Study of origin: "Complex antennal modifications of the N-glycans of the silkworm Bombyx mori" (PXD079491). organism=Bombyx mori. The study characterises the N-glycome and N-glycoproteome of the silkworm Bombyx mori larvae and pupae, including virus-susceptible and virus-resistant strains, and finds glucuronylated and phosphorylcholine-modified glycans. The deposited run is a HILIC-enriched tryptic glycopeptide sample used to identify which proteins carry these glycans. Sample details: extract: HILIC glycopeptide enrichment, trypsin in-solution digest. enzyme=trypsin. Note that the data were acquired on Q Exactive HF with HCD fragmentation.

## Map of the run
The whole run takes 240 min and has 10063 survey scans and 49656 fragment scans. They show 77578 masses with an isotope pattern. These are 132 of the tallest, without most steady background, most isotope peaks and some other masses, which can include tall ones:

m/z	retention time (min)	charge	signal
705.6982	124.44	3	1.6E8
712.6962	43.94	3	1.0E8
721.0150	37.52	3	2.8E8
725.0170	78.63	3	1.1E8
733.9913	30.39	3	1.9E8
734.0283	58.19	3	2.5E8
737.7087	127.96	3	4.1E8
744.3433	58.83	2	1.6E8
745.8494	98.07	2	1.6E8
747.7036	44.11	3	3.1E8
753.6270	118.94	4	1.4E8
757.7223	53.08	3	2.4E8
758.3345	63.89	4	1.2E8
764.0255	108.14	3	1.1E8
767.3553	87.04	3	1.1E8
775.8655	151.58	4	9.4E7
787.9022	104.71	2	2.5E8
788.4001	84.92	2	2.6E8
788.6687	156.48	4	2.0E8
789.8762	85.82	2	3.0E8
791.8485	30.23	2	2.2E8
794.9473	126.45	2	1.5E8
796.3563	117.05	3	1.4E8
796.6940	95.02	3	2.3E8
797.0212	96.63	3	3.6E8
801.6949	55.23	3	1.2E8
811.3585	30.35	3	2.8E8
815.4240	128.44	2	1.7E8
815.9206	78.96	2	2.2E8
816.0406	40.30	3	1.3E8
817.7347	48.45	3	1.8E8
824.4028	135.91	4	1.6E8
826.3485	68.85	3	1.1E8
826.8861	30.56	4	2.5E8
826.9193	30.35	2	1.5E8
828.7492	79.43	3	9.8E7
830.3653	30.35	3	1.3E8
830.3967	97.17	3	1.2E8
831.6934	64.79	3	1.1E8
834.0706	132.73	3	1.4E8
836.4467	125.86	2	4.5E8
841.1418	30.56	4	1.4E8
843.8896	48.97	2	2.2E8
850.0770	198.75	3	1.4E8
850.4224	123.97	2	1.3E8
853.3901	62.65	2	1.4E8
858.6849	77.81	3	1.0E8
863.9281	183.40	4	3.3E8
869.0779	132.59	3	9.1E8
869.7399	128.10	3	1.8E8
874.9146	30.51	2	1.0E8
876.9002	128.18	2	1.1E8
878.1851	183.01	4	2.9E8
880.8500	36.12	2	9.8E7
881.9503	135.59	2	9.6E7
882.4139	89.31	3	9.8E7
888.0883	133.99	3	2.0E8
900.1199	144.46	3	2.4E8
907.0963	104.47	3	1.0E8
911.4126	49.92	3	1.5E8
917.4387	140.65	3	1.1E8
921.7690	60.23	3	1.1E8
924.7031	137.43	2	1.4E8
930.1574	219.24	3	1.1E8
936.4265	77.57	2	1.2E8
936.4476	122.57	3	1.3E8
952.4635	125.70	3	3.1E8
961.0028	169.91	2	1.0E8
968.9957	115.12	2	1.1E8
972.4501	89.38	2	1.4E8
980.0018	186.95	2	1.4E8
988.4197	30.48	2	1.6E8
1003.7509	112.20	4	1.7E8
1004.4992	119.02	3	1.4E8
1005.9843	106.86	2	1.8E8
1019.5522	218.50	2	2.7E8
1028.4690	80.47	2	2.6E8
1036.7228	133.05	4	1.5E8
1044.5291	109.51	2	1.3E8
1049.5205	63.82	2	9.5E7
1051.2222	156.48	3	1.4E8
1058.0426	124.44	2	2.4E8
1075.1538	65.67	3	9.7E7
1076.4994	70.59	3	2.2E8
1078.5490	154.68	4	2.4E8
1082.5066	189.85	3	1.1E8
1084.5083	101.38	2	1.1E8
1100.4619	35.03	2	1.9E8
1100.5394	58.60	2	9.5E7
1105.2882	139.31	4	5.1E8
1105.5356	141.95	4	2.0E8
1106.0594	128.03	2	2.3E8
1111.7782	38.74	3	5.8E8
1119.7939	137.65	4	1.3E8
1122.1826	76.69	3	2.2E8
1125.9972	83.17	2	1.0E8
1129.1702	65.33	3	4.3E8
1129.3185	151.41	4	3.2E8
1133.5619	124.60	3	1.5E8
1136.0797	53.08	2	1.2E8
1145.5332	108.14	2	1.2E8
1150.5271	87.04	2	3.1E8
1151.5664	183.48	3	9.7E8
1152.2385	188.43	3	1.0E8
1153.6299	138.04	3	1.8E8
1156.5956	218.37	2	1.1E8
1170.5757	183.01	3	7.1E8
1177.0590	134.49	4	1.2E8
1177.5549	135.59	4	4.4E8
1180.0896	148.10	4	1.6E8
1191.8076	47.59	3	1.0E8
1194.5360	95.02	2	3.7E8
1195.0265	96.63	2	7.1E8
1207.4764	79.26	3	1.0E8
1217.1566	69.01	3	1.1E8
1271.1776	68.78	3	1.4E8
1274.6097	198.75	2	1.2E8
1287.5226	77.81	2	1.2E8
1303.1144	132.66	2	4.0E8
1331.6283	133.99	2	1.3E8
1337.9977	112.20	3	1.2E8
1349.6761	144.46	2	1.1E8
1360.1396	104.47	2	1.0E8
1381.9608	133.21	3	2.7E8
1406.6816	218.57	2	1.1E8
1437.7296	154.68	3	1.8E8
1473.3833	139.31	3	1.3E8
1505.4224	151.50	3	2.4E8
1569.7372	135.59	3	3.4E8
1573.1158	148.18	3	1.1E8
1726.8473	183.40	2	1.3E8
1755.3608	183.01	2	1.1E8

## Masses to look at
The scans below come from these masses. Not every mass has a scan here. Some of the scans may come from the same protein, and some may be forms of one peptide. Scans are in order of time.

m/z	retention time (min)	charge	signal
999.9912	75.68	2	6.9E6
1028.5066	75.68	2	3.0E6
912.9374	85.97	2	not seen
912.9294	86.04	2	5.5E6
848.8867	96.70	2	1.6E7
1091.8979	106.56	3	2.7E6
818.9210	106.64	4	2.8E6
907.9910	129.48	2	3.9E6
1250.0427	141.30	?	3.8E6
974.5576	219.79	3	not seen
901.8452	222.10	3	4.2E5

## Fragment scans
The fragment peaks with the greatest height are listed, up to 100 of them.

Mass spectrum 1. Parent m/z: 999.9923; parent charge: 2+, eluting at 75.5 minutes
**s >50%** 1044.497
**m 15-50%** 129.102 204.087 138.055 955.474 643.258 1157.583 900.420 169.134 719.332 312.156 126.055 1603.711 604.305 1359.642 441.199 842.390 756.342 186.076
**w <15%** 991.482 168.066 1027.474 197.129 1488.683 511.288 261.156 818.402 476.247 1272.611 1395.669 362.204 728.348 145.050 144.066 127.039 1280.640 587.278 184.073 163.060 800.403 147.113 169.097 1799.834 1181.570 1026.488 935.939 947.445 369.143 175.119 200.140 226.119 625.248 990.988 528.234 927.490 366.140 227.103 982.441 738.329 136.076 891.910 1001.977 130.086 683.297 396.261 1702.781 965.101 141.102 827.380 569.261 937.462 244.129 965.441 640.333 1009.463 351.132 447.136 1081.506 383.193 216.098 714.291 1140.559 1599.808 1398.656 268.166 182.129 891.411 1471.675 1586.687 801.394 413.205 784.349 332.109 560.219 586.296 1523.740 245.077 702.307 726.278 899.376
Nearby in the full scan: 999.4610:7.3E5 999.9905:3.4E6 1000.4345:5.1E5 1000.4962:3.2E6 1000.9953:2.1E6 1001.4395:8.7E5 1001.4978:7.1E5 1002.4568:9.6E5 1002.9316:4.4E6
Likeliest peptide: KAPVDESDLPEVDQNTNK (confidence 99%)
Matched peaks: 129.102 [y(1)-H2O+] | 130.086 [y(1)-NH3+] | 141.102 [int AP-CO] | 147.113 [y(1)+] | 169.097 [int AP] | 169.134 [int PV-CO] | 182.129 [b(2)-H2O+] | 197.129 [int PV] | 200.140 [b(2)+] | 216.098 [int NT] | 227.103 [int PE] | 244.129 [y(2)-NH3+] | 245.077 [int DE] | 261.156 [y(2)+] | 268.166 [int APV] | 312.156 [int PVD] | 332.109 [int DES] | 362.204 [y(3)+] | 383.193 [int APVD] | 396.261 [b(4)+] | 413.205 [int SDLP] | 441.199 [int PVDE] | 447.136 [int DESD] | 476.247 [y(4)+] | 511.288 [b(5)+] | 528.234 [int PVDES] | 569.261 [int PEVDQ] | 586.296 [y(5)-H2O+] | 587.278 [y(5)-NH3+] | 604.305 [y(5)+] | 640.333 [b(6)+] | 643.258 [int PVDESD] | 683.297 [int PEVDQN] | 702.307 [y(6)-NH3+] | 719.332 [y(6)+] | 818.402 [y(7)+] | 842.390 [b(8)+] | 891.411 [y(16)-H2O++] | 891.910 [y(16)-NH3++] | 900.420 [y(16)++] | 935.939 [y(17)++] | 937.462 [b(9)-H2O+] | 947.445 [y(8)+] | 955.474 [b(9)+] | 990.988 [parent-H2O++] | 991.482 [parent-NH3++] | 1026.488 [y(9)-H2O+] | 1027.474 [y(9)-NH3+] | 1044.497 [y(9)+] | 1140.559 [y(10)-NH3+] | 1157.583 [y(10)+] | 1181.570 [b(11)+] | 1272.611 [y(11)+] | 1280.640 [b(12)+] | 1359.642 [y(12)+] | 1395.669 [b(13)+] | 1488.683 [y(13)+] | 1586.687 [y(14)-NH3+] | 1603.711 [y(14)+] | 1702.781 [y(15)+] | 1799.834 [y(16)+]

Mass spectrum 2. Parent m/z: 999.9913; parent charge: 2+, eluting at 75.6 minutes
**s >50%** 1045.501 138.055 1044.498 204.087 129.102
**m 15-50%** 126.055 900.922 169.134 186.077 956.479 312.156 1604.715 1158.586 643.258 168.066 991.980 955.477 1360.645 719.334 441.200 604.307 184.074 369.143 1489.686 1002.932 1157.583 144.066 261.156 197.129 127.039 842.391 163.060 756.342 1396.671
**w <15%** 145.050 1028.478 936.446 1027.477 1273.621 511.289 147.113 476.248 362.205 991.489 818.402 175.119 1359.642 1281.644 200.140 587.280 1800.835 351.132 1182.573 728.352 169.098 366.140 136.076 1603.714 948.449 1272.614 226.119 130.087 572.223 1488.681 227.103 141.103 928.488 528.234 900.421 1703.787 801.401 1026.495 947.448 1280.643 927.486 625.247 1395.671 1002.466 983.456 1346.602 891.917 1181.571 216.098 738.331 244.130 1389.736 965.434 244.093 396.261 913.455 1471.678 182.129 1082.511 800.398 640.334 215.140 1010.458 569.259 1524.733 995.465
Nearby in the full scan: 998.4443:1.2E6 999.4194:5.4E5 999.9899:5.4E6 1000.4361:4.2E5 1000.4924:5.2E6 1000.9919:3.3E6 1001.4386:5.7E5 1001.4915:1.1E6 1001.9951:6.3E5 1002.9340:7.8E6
Same precursor as scan 1 and at about the same time. Shared peaks include that scan's y(8)+, y(9)+, y(10)+, y(11)+, y(12)+, y(13)+, y(14)+ and y(16)++.
Likeliest peptide: KAPVDESDLPEVDQNTNK (confidence 99%)
Matched peaks: 129.102 [y(1)-H2O+] | 130.087 [y(1)-NH3+] | 147.113 [y(1)+] | 182.129 [b(2)-H2O+] | 200.140 [b(2)+] | 244.130 [y(2)-NH3+] | 261.156 [y(2)+] | 312.156 [int PVD] | 362.205 [y(3)+] | 396.261 [b(4)+] | 441.200 [int PVDE] | 476.248 [y(4)+] | 511.289 [b(5)+] | 528.234 [int PVDES] | 569.259 [int PEVDQ] | 587.280 [y(5)-NH3+] | 604.307 [y(5)+] | 640.334 [b(6)+] | 643.258 [int PVDESD] | 719.334 [y(6)+] | 800.398 [y(7)-H2O+] | 818.402 [y(7)+] | 842.391 [b(8)+] | 900.421 [y(16)++] | 927.486 [a(9)+] | 947.448 [y(8)+] | 955.477 [b(9)+] | 1026.495 [y(9)-H2O+] | 1027.477 [y(9)-NH3+] | 1028.478 [y(9)-NH3+ 13C] | 1044.498 [y(9)+] | 1045.501 [y(9)+ 13C] | 1157.583 [y(10)+] | 1158.586 [y(10)+ 13C] | 1181.571 [b(11)+] | 1272.614 [y(11)+] | 1280.643 [b(12)+] | 1359.642 [y(12)+] | 1395.671 [b(13)+] | 1488.681 [y(13)+] | 1603.714 [y(14)+]

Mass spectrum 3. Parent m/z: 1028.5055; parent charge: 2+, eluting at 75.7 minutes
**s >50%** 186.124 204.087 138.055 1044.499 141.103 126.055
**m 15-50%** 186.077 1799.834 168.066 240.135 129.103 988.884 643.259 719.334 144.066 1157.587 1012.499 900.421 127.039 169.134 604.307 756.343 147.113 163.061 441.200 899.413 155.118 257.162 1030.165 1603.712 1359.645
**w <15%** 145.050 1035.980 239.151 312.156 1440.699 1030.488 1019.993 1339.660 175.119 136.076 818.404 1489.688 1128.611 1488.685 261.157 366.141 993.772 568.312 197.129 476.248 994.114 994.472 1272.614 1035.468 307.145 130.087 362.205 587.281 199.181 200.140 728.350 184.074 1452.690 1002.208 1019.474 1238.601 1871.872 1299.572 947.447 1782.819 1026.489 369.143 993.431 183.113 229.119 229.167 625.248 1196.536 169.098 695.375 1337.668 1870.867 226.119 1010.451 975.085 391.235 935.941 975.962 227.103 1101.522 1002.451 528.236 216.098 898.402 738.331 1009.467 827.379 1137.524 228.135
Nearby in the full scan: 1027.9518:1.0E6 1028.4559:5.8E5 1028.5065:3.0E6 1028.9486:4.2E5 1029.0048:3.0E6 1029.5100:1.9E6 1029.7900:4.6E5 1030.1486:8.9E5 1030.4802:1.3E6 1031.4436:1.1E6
Against scan 1, this peptide measures about 57.03 Da heavier. The peaks in common include that scan's y(10)+, y(11)+, y(12)+, y(13)+, y(14)+, y(16)+, y(16)++ and y(17)++. Shifted by that mass: scan 1's b(2)+ to 257.162, b(5)+ to 568.312, b(8)+ to 899.413, b(9)+ to 1012.499, b(11)+ to 1238.601.
Likeliest peptide: [Carbamidomethyl]-KAPVDESDLPEVDQNTNK (confidence 85%)
Matched peaks: 129.103 [y(1)-H2O+] | 130.087 [y(1)-NH3+] | 147.113 [y(1)+] | 186.124 [b(1)+] | 229.167 [a(2)+] | 239.151 [b(2)-H2O+] | 240.135 [b(2)-NH3+] | 257.162 [b(2)+] | 261.157 [y(2)+] | 312.156 [int PVD] | 362.205 [y(3)+] | 441.200 [int PVDE] | 476.248 [y(4)+] | 528.236 [int PVDES] | 568.312 [b(5)+] | 587.281 [y(5)-NH3+] | 604.307 [y(5)+] | 643.259 [int PVDESD] | 719.334 [y(6)+] | 818.404 [y(7)+] | 899.413 [b(8)+] | 900.421 [y(16)++] | 935.941 [y(17)++] | 947.447 [y(8)+] | 1012.499 [b(9)+] | 1019.993 [parent-NH3++] | 1026.489 [y(9)-H2O+] | 1044.499 [y(9)+] | 1157.587 [y(10)+] | 1238.601 [b(11)+] | 1272.614 [y(11)+] | 1337.668 [b(12)+] | 1359.645 [y(12)+] | 1452.690 [b(13)+] | 1488.685 [y(13)+] | 1489.688 [y(13)+ 13C] | 1603.712 [y(14)+] | 1782.819 [y(16)-NH3+] | 1799.834 [y(16)+] | 1870.867 [y(17)+] | 1871.872 [y(17)+ 13C]

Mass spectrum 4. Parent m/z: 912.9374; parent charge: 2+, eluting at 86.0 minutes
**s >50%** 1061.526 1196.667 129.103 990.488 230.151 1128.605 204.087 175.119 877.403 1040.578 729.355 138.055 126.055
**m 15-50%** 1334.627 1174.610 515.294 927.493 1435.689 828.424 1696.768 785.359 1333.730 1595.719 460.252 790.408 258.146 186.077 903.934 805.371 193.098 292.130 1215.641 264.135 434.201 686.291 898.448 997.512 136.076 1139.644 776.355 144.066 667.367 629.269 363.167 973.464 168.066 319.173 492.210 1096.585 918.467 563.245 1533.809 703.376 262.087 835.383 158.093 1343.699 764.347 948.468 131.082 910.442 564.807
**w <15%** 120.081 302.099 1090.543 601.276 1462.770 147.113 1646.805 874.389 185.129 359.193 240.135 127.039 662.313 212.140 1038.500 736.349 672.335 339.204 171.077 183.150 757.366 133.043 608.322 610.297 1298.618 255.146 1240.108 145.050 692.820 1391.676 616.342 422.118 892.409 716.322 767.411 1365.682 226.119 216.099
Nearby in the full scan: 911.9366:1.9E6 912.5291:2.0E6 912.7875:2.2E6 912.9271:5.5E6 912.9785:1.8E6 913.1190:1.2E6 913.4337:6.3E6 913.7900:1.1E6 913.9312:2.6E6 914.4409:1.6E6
Likeliest peptide: KTC[Carbamidomethyl]TC[Carbamidomethyl]LALTNVESGDR (confidence 99%)
Matched peaks: 133.043 [imm C(cam)] | 158.093 [y(1)-NH3+] | 175.119 [y(1)+] | 212.140 [b(2)-H2O+] | 230.151 [b(2)+] | 422.118 [int C[Carbamidomethyl]TC[Carbamidomethyl]] | 434.201 [y(4)+] | 563.245 [y(5)+] | 662.313 [y(6)+] | 736.349 [a(6)+] | 764.347 [b(6)+] | 776.355 [y(7)+] | 835.383 [b(7)+] | 877.403 [y(8)+] | 903.934 [parent-H2O++] | 948.468 [b(8)+] | 973.464 [y(9)-NH3+] | 990.488 [y(9)+] | 1061.526 [y(10)+] | 1174.610 [y(11)+] | 1391.676 [b(12)+] | 1435.689 [y(13)+] | 1595.719 [y(14)+] | 1696.768 [y(15)+]

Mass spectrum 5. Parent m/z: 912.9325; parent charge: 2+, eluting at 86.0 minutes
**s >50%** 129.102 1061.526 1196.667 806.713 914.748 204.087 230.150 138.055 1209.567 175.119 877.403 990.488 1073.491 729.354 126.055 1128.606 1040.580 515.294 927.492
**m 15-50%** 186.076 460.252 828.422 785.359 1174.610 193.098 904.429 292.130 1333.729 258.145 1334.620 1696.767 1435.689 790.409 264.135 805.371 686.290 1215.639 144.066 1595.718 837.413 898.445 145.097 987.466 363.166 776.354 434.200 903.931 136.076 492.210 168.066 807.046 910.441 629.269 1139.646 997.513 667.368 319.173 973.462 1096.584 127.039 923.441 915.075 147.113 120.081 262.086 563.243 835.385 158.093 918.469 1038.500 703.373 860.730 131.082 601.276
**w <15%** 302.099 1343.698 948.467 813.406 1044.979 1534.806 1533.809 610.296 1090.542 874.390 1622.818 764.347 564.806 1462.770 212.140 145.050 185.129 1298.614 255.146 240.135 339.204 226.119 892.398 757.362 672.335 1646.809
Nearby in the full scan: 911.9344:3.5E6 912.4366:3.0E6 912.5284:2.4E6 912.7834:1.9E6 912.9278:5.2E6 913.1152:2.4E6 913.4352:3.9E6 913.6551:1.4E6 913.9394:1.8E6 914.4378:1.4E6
The same precursor as scan 4 and at about the same time. Recurring here: scan 4's y(7)+, y(8)+, y(9)+, y(10)+, y(11)+, y(13)+, y(14)+ and y(15)+.
Likeliest peptide: KTC[Carbamidomethyl]TC[Carbamidomethyl]LALTNVESGDR (confidence 99%)
Matched peaks: 158.093 [y(1)-NH3+] | 175.119 [y(1)+] | 212.140 [b(2)-H2O+] | 230.150 [b(2)+] | 434.200 [y(4)+] | 563.243 [y(5)+] | 764.347 [b(6)+] | 776.354 [y(7)+] | 835.385 [b(7)+] | 877.403 [y(8)+] | 903.931 [parent-H2O++] | 904.429 [parent-NH3++] | 948.467 [b(8)+] | 973.462 [y(9)-NH3+] | 990.488 [y(9)+] | 1061.526 [y(10)+] | 1174.610 [y(11)+] | 1435.689 [y(13)+] | 1595.718 [y(14)+] | 1696.767 [y(15)+]

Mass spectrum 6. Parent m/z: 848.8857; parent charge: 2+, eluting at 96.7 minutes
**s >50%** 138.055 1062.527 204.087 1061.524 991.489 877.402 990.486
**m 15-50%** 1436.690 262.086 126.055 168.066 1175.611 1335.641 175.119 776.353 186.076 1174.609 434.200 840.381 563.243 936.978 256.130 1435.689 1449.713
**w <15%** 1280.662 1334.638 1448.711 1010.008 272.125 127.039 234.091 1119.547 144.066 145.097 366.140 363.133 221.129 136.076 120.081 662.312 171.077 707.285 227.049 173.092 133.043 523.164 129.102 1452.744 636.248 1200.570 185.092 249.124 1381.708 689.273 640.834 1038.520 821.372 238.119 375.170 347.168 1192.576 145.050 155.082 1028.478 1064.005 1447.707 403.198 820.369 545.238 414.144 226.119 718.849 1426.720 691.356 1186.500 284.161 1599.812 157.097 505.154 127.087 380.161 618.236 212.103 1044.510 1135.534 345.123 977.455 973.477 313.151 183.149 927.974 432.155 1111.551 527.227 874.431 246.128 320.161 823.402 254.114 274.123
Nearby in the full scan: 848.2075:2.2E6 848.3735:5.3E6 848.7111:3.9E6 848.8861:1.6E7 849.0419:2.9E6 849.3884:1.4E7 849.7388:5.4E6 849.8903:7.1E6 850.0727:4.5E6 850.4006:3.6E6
Compared with scan 5, the neutral mass is about 128.09 Da lighter. The peaks in common include scan 5's y(4)+, y(5)+, y(7)+, y(8)+, y(9)+, y(10)+, y(11)+ and y(13)+. Moved by the same mass: scan 5's b(6)+ to 636.248 (b(5)+ here), b(7)+ to 707.285 (b(6)+ here), b(8)+ to 820.369 (b(7)+ here).
Likeliest peptide: TC[Carbamidomethyl]TC[Carbamidomethyl]LALTNVESGDR (confidence 99%)
Matched peaks: 133.043 [imm C(cam)] | 175.119 [y(1)+] | 234.091 [a(2)+] | 262.086 [b(2)+] | 345.123 [b(3)-H2O+] | 347.168 [y(3)+] | 363.133 [b(3)+] | 375.170 [int TC[Carbamidomethyl]L] | 434.200 [y(4)+] | 505.154 [b(4)-H2O+] | 523.164 [b(4)+] | 563.243 [y(5)+] | 618.236 [b(5)-H2O+] | 636.248 [b(5)+] | 662.312 [y(6)+] | 689.273 [b(6)-H2O+] | 707.285 [b(6)+] | 776.353 [y(7)+] | 820.369 [b(7)+] | 877.402 [y(8)+] | 990.486 [y(9)+] | 991.489 [y(9)+ 13C] | 1061.524 [y(10)+] | 1062.527 [y(10)+ 13C] | 1174.609 [y(11)+] | 1334.638 [y(12)+] | 1435.689 [y(13)+]

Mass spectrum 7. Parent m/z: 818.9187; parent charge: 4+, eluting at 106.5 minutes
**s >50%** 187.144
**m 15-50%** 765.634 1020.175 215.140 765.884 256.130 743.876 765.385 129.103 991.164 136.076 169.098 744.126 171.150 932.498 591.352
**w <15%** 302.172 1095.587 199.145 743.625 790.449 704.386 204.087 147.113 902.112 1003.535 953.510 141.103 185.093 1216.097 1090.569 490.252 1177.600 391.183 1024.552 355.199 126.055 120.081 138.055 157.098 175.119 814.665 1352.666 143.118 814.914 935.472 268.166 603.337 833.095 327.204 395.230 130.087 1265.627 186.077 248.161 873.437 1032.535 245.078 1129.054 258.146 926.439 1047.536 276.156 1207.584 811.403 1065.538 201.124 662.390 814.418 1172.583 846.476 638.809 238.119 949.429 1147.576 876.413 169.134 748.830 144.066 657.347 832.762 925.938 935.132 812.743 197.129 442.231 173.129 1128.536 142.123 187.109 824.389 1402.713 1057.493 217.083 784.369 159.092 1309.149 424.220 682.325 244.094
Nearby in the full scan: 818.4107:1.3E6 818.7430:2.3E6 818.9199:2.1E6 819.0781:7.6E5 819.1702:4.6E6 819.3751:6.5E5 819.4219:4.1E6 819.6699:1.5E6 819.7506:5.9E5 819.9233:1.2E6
Likeliest peptide: TISPAVSSVSSYSTHTAHGGHIAAYGAAPVFTK (confidence 99%)
Matched peaks: 120.081 [imm F] | 129.103 [y(1)-H2O+] | 130.087 [y(1)-NH3+] | 136.076 [imm Y] | 141.103 [int PA-CO] | 147.113 [y(1)+] | 157.098 [int SP-CO] | 169.098 [int PA] | 173.129 [int IS-CO] | 185.093 [int SP] | 187.109 [int VS] | 187.144 [a(2)+] | 197.129 [b(2)-H2O+] | 201.124 [int IS] | 215.140 [b(2)+] | 238.119 [int SPA-H2O] | 248.161 [y(2)+] | 256.130 [int SPA] | 258.146 [int AVS] | 268.166 [int PAV] | 302.172 [b(3)+] | 355.199 [int SPAV] | 395.230 [y(3)+] | 442.231 [int PAVSS] | 591.352 [y(5)+] | 662.390 [y(6)+] | 743.625 [y(30)++++] | 743.876 [y(30)++++ 13C] | 744.126 [y(30)++++ 13C2] | 765.385 [y(31)++++] | 765.634 [y(31)++++ 13C] | 765.884 [y(31)++++ 13C2] | 790.449 [y(8)+] | 814.418 [parent-H2O++++] | 814.665 [parent-NH3++++] | 814.914 [parent-NH3++++ 13C] | 902.112 [y(27)+++] | 935.132 [y(28)+++] | 935.472 [y(28)+++ 13C] | 953.510 [y(9)+] | 991.164 [y(30)+++] | 1020.175 [y(31)+++] | 1024.552 [y(10)+] | 1047.536 [y(21)++] | 1095.587 [y(11)+] | 1129.054 [y(22)++] | 1172.583 [y(23)++] | 1207.584 [y(24)-NH3++] | 1216.097 [y(24)++] | 1265.627 [y(25)++] | 1309.149 [y(26)++] | 1352.666 [y(27)++]
Probably mixed in: VVIKNEYGEDESSADLTIVDEK/3 at m/z 818.41, with 199.145 [b(2)+] | 276.156 [y(2)+] | 391.183 [y(3)+] | 490.252 [y(4)+] | 603.337 [y(5)+] | 704.386 [y(6)+] | 846.476 [b(7)+] | 932.498 [y(8)+] | 1003.535 [y(9)+] | 1032.535 [b(9)+] | 1090.569 [y(10)+] | 1177.600 [y(11)+]

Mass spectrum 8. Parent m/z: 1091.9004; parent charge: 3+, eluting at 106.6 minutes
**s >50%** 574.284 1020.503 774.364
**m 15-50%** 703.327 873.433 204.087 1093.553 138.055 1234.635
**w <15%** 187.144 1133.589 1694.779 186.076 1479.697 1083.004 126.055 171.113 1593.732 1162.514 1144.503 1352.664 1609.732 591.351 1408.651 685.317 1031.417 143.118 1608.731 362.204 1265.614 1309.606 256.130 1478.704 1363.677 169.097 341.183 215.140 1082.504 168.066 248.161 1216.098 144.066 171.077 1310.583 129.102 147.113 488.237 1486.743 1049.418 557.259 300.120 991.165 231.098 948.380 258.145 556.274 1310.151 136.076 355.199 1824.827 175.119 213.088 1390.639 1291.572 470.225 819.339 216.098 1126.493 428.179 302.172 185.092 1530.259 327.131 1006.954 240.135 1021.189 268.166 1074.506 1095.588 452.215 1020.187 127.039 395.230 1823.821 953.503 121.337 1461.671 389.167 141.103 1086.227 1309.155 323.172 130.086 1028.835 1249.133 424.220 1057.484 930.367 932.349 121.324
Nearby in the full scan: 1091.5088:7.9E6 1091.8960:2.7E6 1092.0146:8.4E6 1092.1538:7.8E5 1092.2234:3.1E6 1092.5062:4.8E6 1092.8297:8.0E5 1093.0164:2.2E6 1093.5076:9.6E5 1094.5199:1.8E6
Likeliest peptide: TISPAVSSVSSYSTHTAHGGHIAAYGAAPVFTK picked at isotope +1 (confidence 90%)
Matched peaks: 129.102 [y(1)-H2O+] | 130.086 [y(1)-NH3+] | 136.076 [imm Y] | 147.113 [y(1)+] | 187.144 [a(2)+] | 215.140 [b(2)+] | 248.161 [y(2)+] | 302.172 [b(3)+] | 395.230 [y(3)+] | 591.351 [y(5)+] | 953.503 [y(9)+] | 991.165 [y(30)+++] | 1095.588 [y(11)+] | 1216.098 [y(24)++] | 1309.155 [y(26)++] | 1352.664 [y(27)++]

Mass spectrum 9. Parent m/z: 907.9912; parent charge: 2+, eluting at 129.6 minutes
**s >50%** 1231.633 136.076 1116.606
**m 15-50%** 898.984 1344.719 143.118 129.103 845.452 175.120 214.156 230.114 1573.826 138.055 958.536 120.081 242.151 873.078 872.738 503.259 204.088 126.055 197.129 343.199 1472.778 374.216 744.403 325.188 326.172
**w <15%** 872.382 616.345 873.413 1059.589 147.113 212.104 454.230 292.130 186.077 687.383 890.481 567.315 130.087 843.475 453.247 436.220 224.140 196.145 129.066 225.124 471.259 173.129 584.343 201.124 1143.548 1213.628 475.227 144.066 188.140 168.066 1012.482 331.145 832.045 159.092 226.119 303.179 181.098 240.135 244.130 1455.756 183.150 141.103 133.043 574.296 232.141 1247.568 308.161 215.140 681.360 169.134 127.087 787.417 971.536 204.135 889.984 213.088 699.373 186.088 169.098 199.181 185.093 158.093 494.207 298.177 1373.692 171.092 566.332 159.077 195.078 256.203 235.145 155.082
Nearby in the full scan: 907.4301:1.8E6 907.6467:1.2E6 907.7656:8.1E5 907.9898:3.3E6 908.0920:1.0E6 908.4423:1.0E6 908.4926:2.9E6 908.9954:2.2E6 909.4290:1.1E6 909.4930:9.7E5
Likeliest peptide: QLTQIDGTLTQIEAQR (confidence 99%)
Matched peaks: 158.093 [y(1)-NH3+] | 159.077 [int GT] | 175.120 [y(1)+] | 197.129 [int LT-H2O] | 212.104 [int TQ-H2O] | 214.156 [a(2)+] | 215.140 [int LT] | 224.140 [b(2)-H2O+] | 225.124 [b(2)-NH3+] | 230.114 [int TQ] | 242.151 [b(2)+] | 303.179 [y(2)+] | 325.188 [b(3)-H2O+] | 326.172 [b(3)-NH3+] | 343.199 [b(3)+] | 374.216 [y(3)+] | 453.247 [b(4)-H2O+] | 454.230 [b(4)-NH3+] | 471.259 [b(4)+] | 503.259 [y(4)+] | 566.332 [b(5)-H2O+] | 567.315 [b(5)-NH3+] | 584.343 [b(5)+] | 616.345 [y(5)+] | 681.360 [b(6)-H2O+] | 699.373 [b(6)+] | 744.403 [y(6)+] | 787.417 [y(14)++] | 845.452 [y(7)+] | 898.984 [parent-H2O++] | 958.536 [y(8)+] | 1059.589 [y(9)+] | 1116.606 [y(10)+] | 1213.628 [y(11)-H2O+] | 1231.633 [y(11)+] | 1344.719 [y(12)+] | 1455.756 [y(13)-NH3+] | 1472.778 [y(13)+] | 1573.826 [y(14)+]

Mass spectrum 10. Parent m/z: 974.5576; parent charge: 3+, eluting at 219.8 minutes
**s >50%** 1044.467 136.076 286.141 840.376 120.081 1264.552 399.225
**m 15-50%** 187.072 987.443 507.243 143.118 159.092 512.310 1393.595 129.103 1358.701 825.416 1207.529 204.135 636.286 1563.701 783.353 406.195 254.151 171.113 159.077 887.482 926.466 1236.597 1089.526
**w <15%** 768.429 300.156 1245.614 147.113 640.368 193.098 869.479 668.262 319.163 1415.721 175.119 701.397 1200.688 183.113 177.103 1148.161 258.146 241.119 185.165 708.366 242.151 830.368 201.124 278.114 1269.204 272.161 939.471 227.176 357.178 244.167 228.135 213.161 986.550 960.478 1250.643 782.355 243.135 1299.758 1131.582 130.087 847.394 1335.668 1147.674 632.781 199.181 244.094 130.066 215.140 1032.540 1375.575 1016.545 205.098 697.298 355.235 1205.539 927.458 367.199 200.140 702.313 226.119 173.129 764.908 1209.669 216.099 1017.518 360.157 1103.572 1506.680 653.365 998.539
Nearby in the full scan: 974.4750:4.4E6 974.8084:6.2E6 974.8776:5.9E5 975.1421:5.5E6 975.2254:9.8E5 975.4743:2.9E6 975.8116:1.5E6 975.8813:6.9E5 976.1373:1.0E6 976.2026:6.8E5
Likeliest peptide: LSALNESGQLIVFHLVTLVWGGDAILR (confidence 90%)
Matched peaks: 120.081 [imm F] | 159.092 [imm W] | 173.129 [a(2)+] | 175.119 [y(1)+] | 183.113 [b(2)-H2O+] | 201.124 [b(2)+] | 244.167 [a(3)+] | 254.151 [b(3)-H2O+] | 272.161 [b(3)+] | 701.397 [y(7)+] | 869.479 [y(8)-H2O+] | 887.482 [y(8)+] | 986.550 [y(9)+] | 1147.674 [y(21)++] | 1200.688 [y(11)+] | 1269.204 [y(23)++] | 1299.758 [y(12)+]

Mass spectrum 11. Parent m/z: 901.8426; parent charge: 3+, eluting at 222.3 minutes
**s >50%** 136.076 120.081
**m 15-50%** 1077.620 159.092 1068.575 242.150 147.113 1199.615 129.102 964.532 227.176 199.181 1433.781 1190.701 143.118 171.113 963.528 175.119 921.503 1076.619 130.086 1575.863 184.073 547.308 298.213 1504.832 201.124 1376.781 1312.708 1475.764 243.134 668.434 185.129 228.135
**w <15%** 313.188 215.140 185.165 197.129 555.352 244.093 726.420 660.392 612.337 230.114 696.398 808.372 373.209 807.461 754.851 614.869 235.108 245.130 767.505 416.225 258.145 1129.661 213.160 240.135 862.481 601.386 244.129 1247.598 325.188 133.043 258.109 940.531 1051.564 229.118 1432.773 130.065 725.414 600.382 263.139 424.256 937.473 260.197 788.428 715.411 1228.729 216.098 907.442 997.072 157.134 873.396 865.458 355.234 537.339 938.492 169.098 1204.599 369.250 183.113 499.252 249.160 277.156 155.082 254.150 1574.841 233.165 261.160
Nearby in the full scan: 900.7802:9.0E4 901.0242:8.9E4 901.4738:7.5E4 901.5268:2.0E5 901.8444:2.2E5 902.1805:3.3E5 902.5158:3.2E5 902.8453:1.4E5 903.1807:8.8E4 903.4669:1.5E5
Likeliest peptide: VAALSLLVSFQVYLMFNFISEAIK (confidence 99%)
Matched peaks: 120.081 [imm F] | 129.102 [y(1)-H2O+] | 130.086 [y(1)-NH3+] | 136.076 [imm Y] | 143.118 [a(2)+] | 147.113 [y(1)+] | 171.113 [b(2)+] | 242.150 [b(3)+] | 260.197 [y(2)+] | 355.234 [b(4)+] | 424.256 [b(5)-H2O+] | 537.339 [b(6)-H2O+] | 547.308 [y(5)+] | 555.352 [b(6)+] | 660.392 [y(6)+] | 668.434 [b(7)+] | 767.505 [b(8)+] | 807.461 [y(7)+] | 921.503 [y(8)+] | 1068.575 [y(9)+] | 1129.661 [b(11)+] | 1199.615 [y(10)+] | 1228.729 [b(12)+] | 1312.708 [y(11)+] | 1475.764 [y(12)+] | 1574.841 [y(13)+]

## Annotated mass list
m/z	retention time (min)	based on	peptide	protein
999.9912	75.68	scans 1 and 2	KAPVDESDLPEVDQNTNK	TLC domain-containing protein (A0A8R1WMH4)
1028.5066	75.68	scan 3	[Carbamidomethyl]-KAPVDESDLPEVDQNTNK	TLC domain-containing protein (A0A8R1WMH4)
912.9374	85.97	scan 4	KTC[Carbamidomethyl]TC[Carbamidomethyl]LALTNVESGDR	RpL7A
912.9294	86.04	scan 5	KTC[Carbamidomethyl]TC[Carbamidomethyl]LALTNVESGDR	RpL7A
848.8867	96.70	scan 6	TC[Carbamidomethyl]TC[Carbamidomethyl]LALTNVESGDR	RpL7A
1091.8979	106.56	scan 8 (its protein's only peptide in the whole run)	TISPAVSSVSSYSTHTAHGGHIAAYGAAPVFTK picked at isotope +1	Hard cuticular protein 1 (C6G5I4) (rests on one peptide)
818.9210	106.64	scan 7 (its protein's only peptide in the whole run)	TISPAVSSVSSYSTHTAHGGHIAAYGAAPVFTK	Hard cuticular protein 1 (C6G5I4) (rests on one peptide)
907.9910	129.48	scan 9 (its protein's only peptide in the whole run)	QLTQIDGTLTQIEAQR	Charged multivesicular body protein 4b (A0A8R2AFM3) (rests on one peptide)
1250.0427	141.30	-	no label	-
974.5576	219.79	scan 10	LSALNESGQLIVFHLVTLVWGGDAILR	TLC domain-containing protein (A0A8R1WMH4)
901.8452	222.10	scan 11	VAALSLLVSFQVYLMFNFISEAIK	TLC domain-containing protein (A0A8R1WMH4)

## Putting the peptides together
- Scans 1, 2, 3, 10 and 11: 3 peptides of TLC domain-containing protein (101745731, A0A8R1WMH4). These scans cover residues 121-147, 296-319 and 348-365 of its 378 residues.
- Scans 4, 5 and 6: 2 peptides of 60S ribosomal protein L7a (RpL7A, Q5UAT3). These scans cover residues 199-214 of its 268 residues.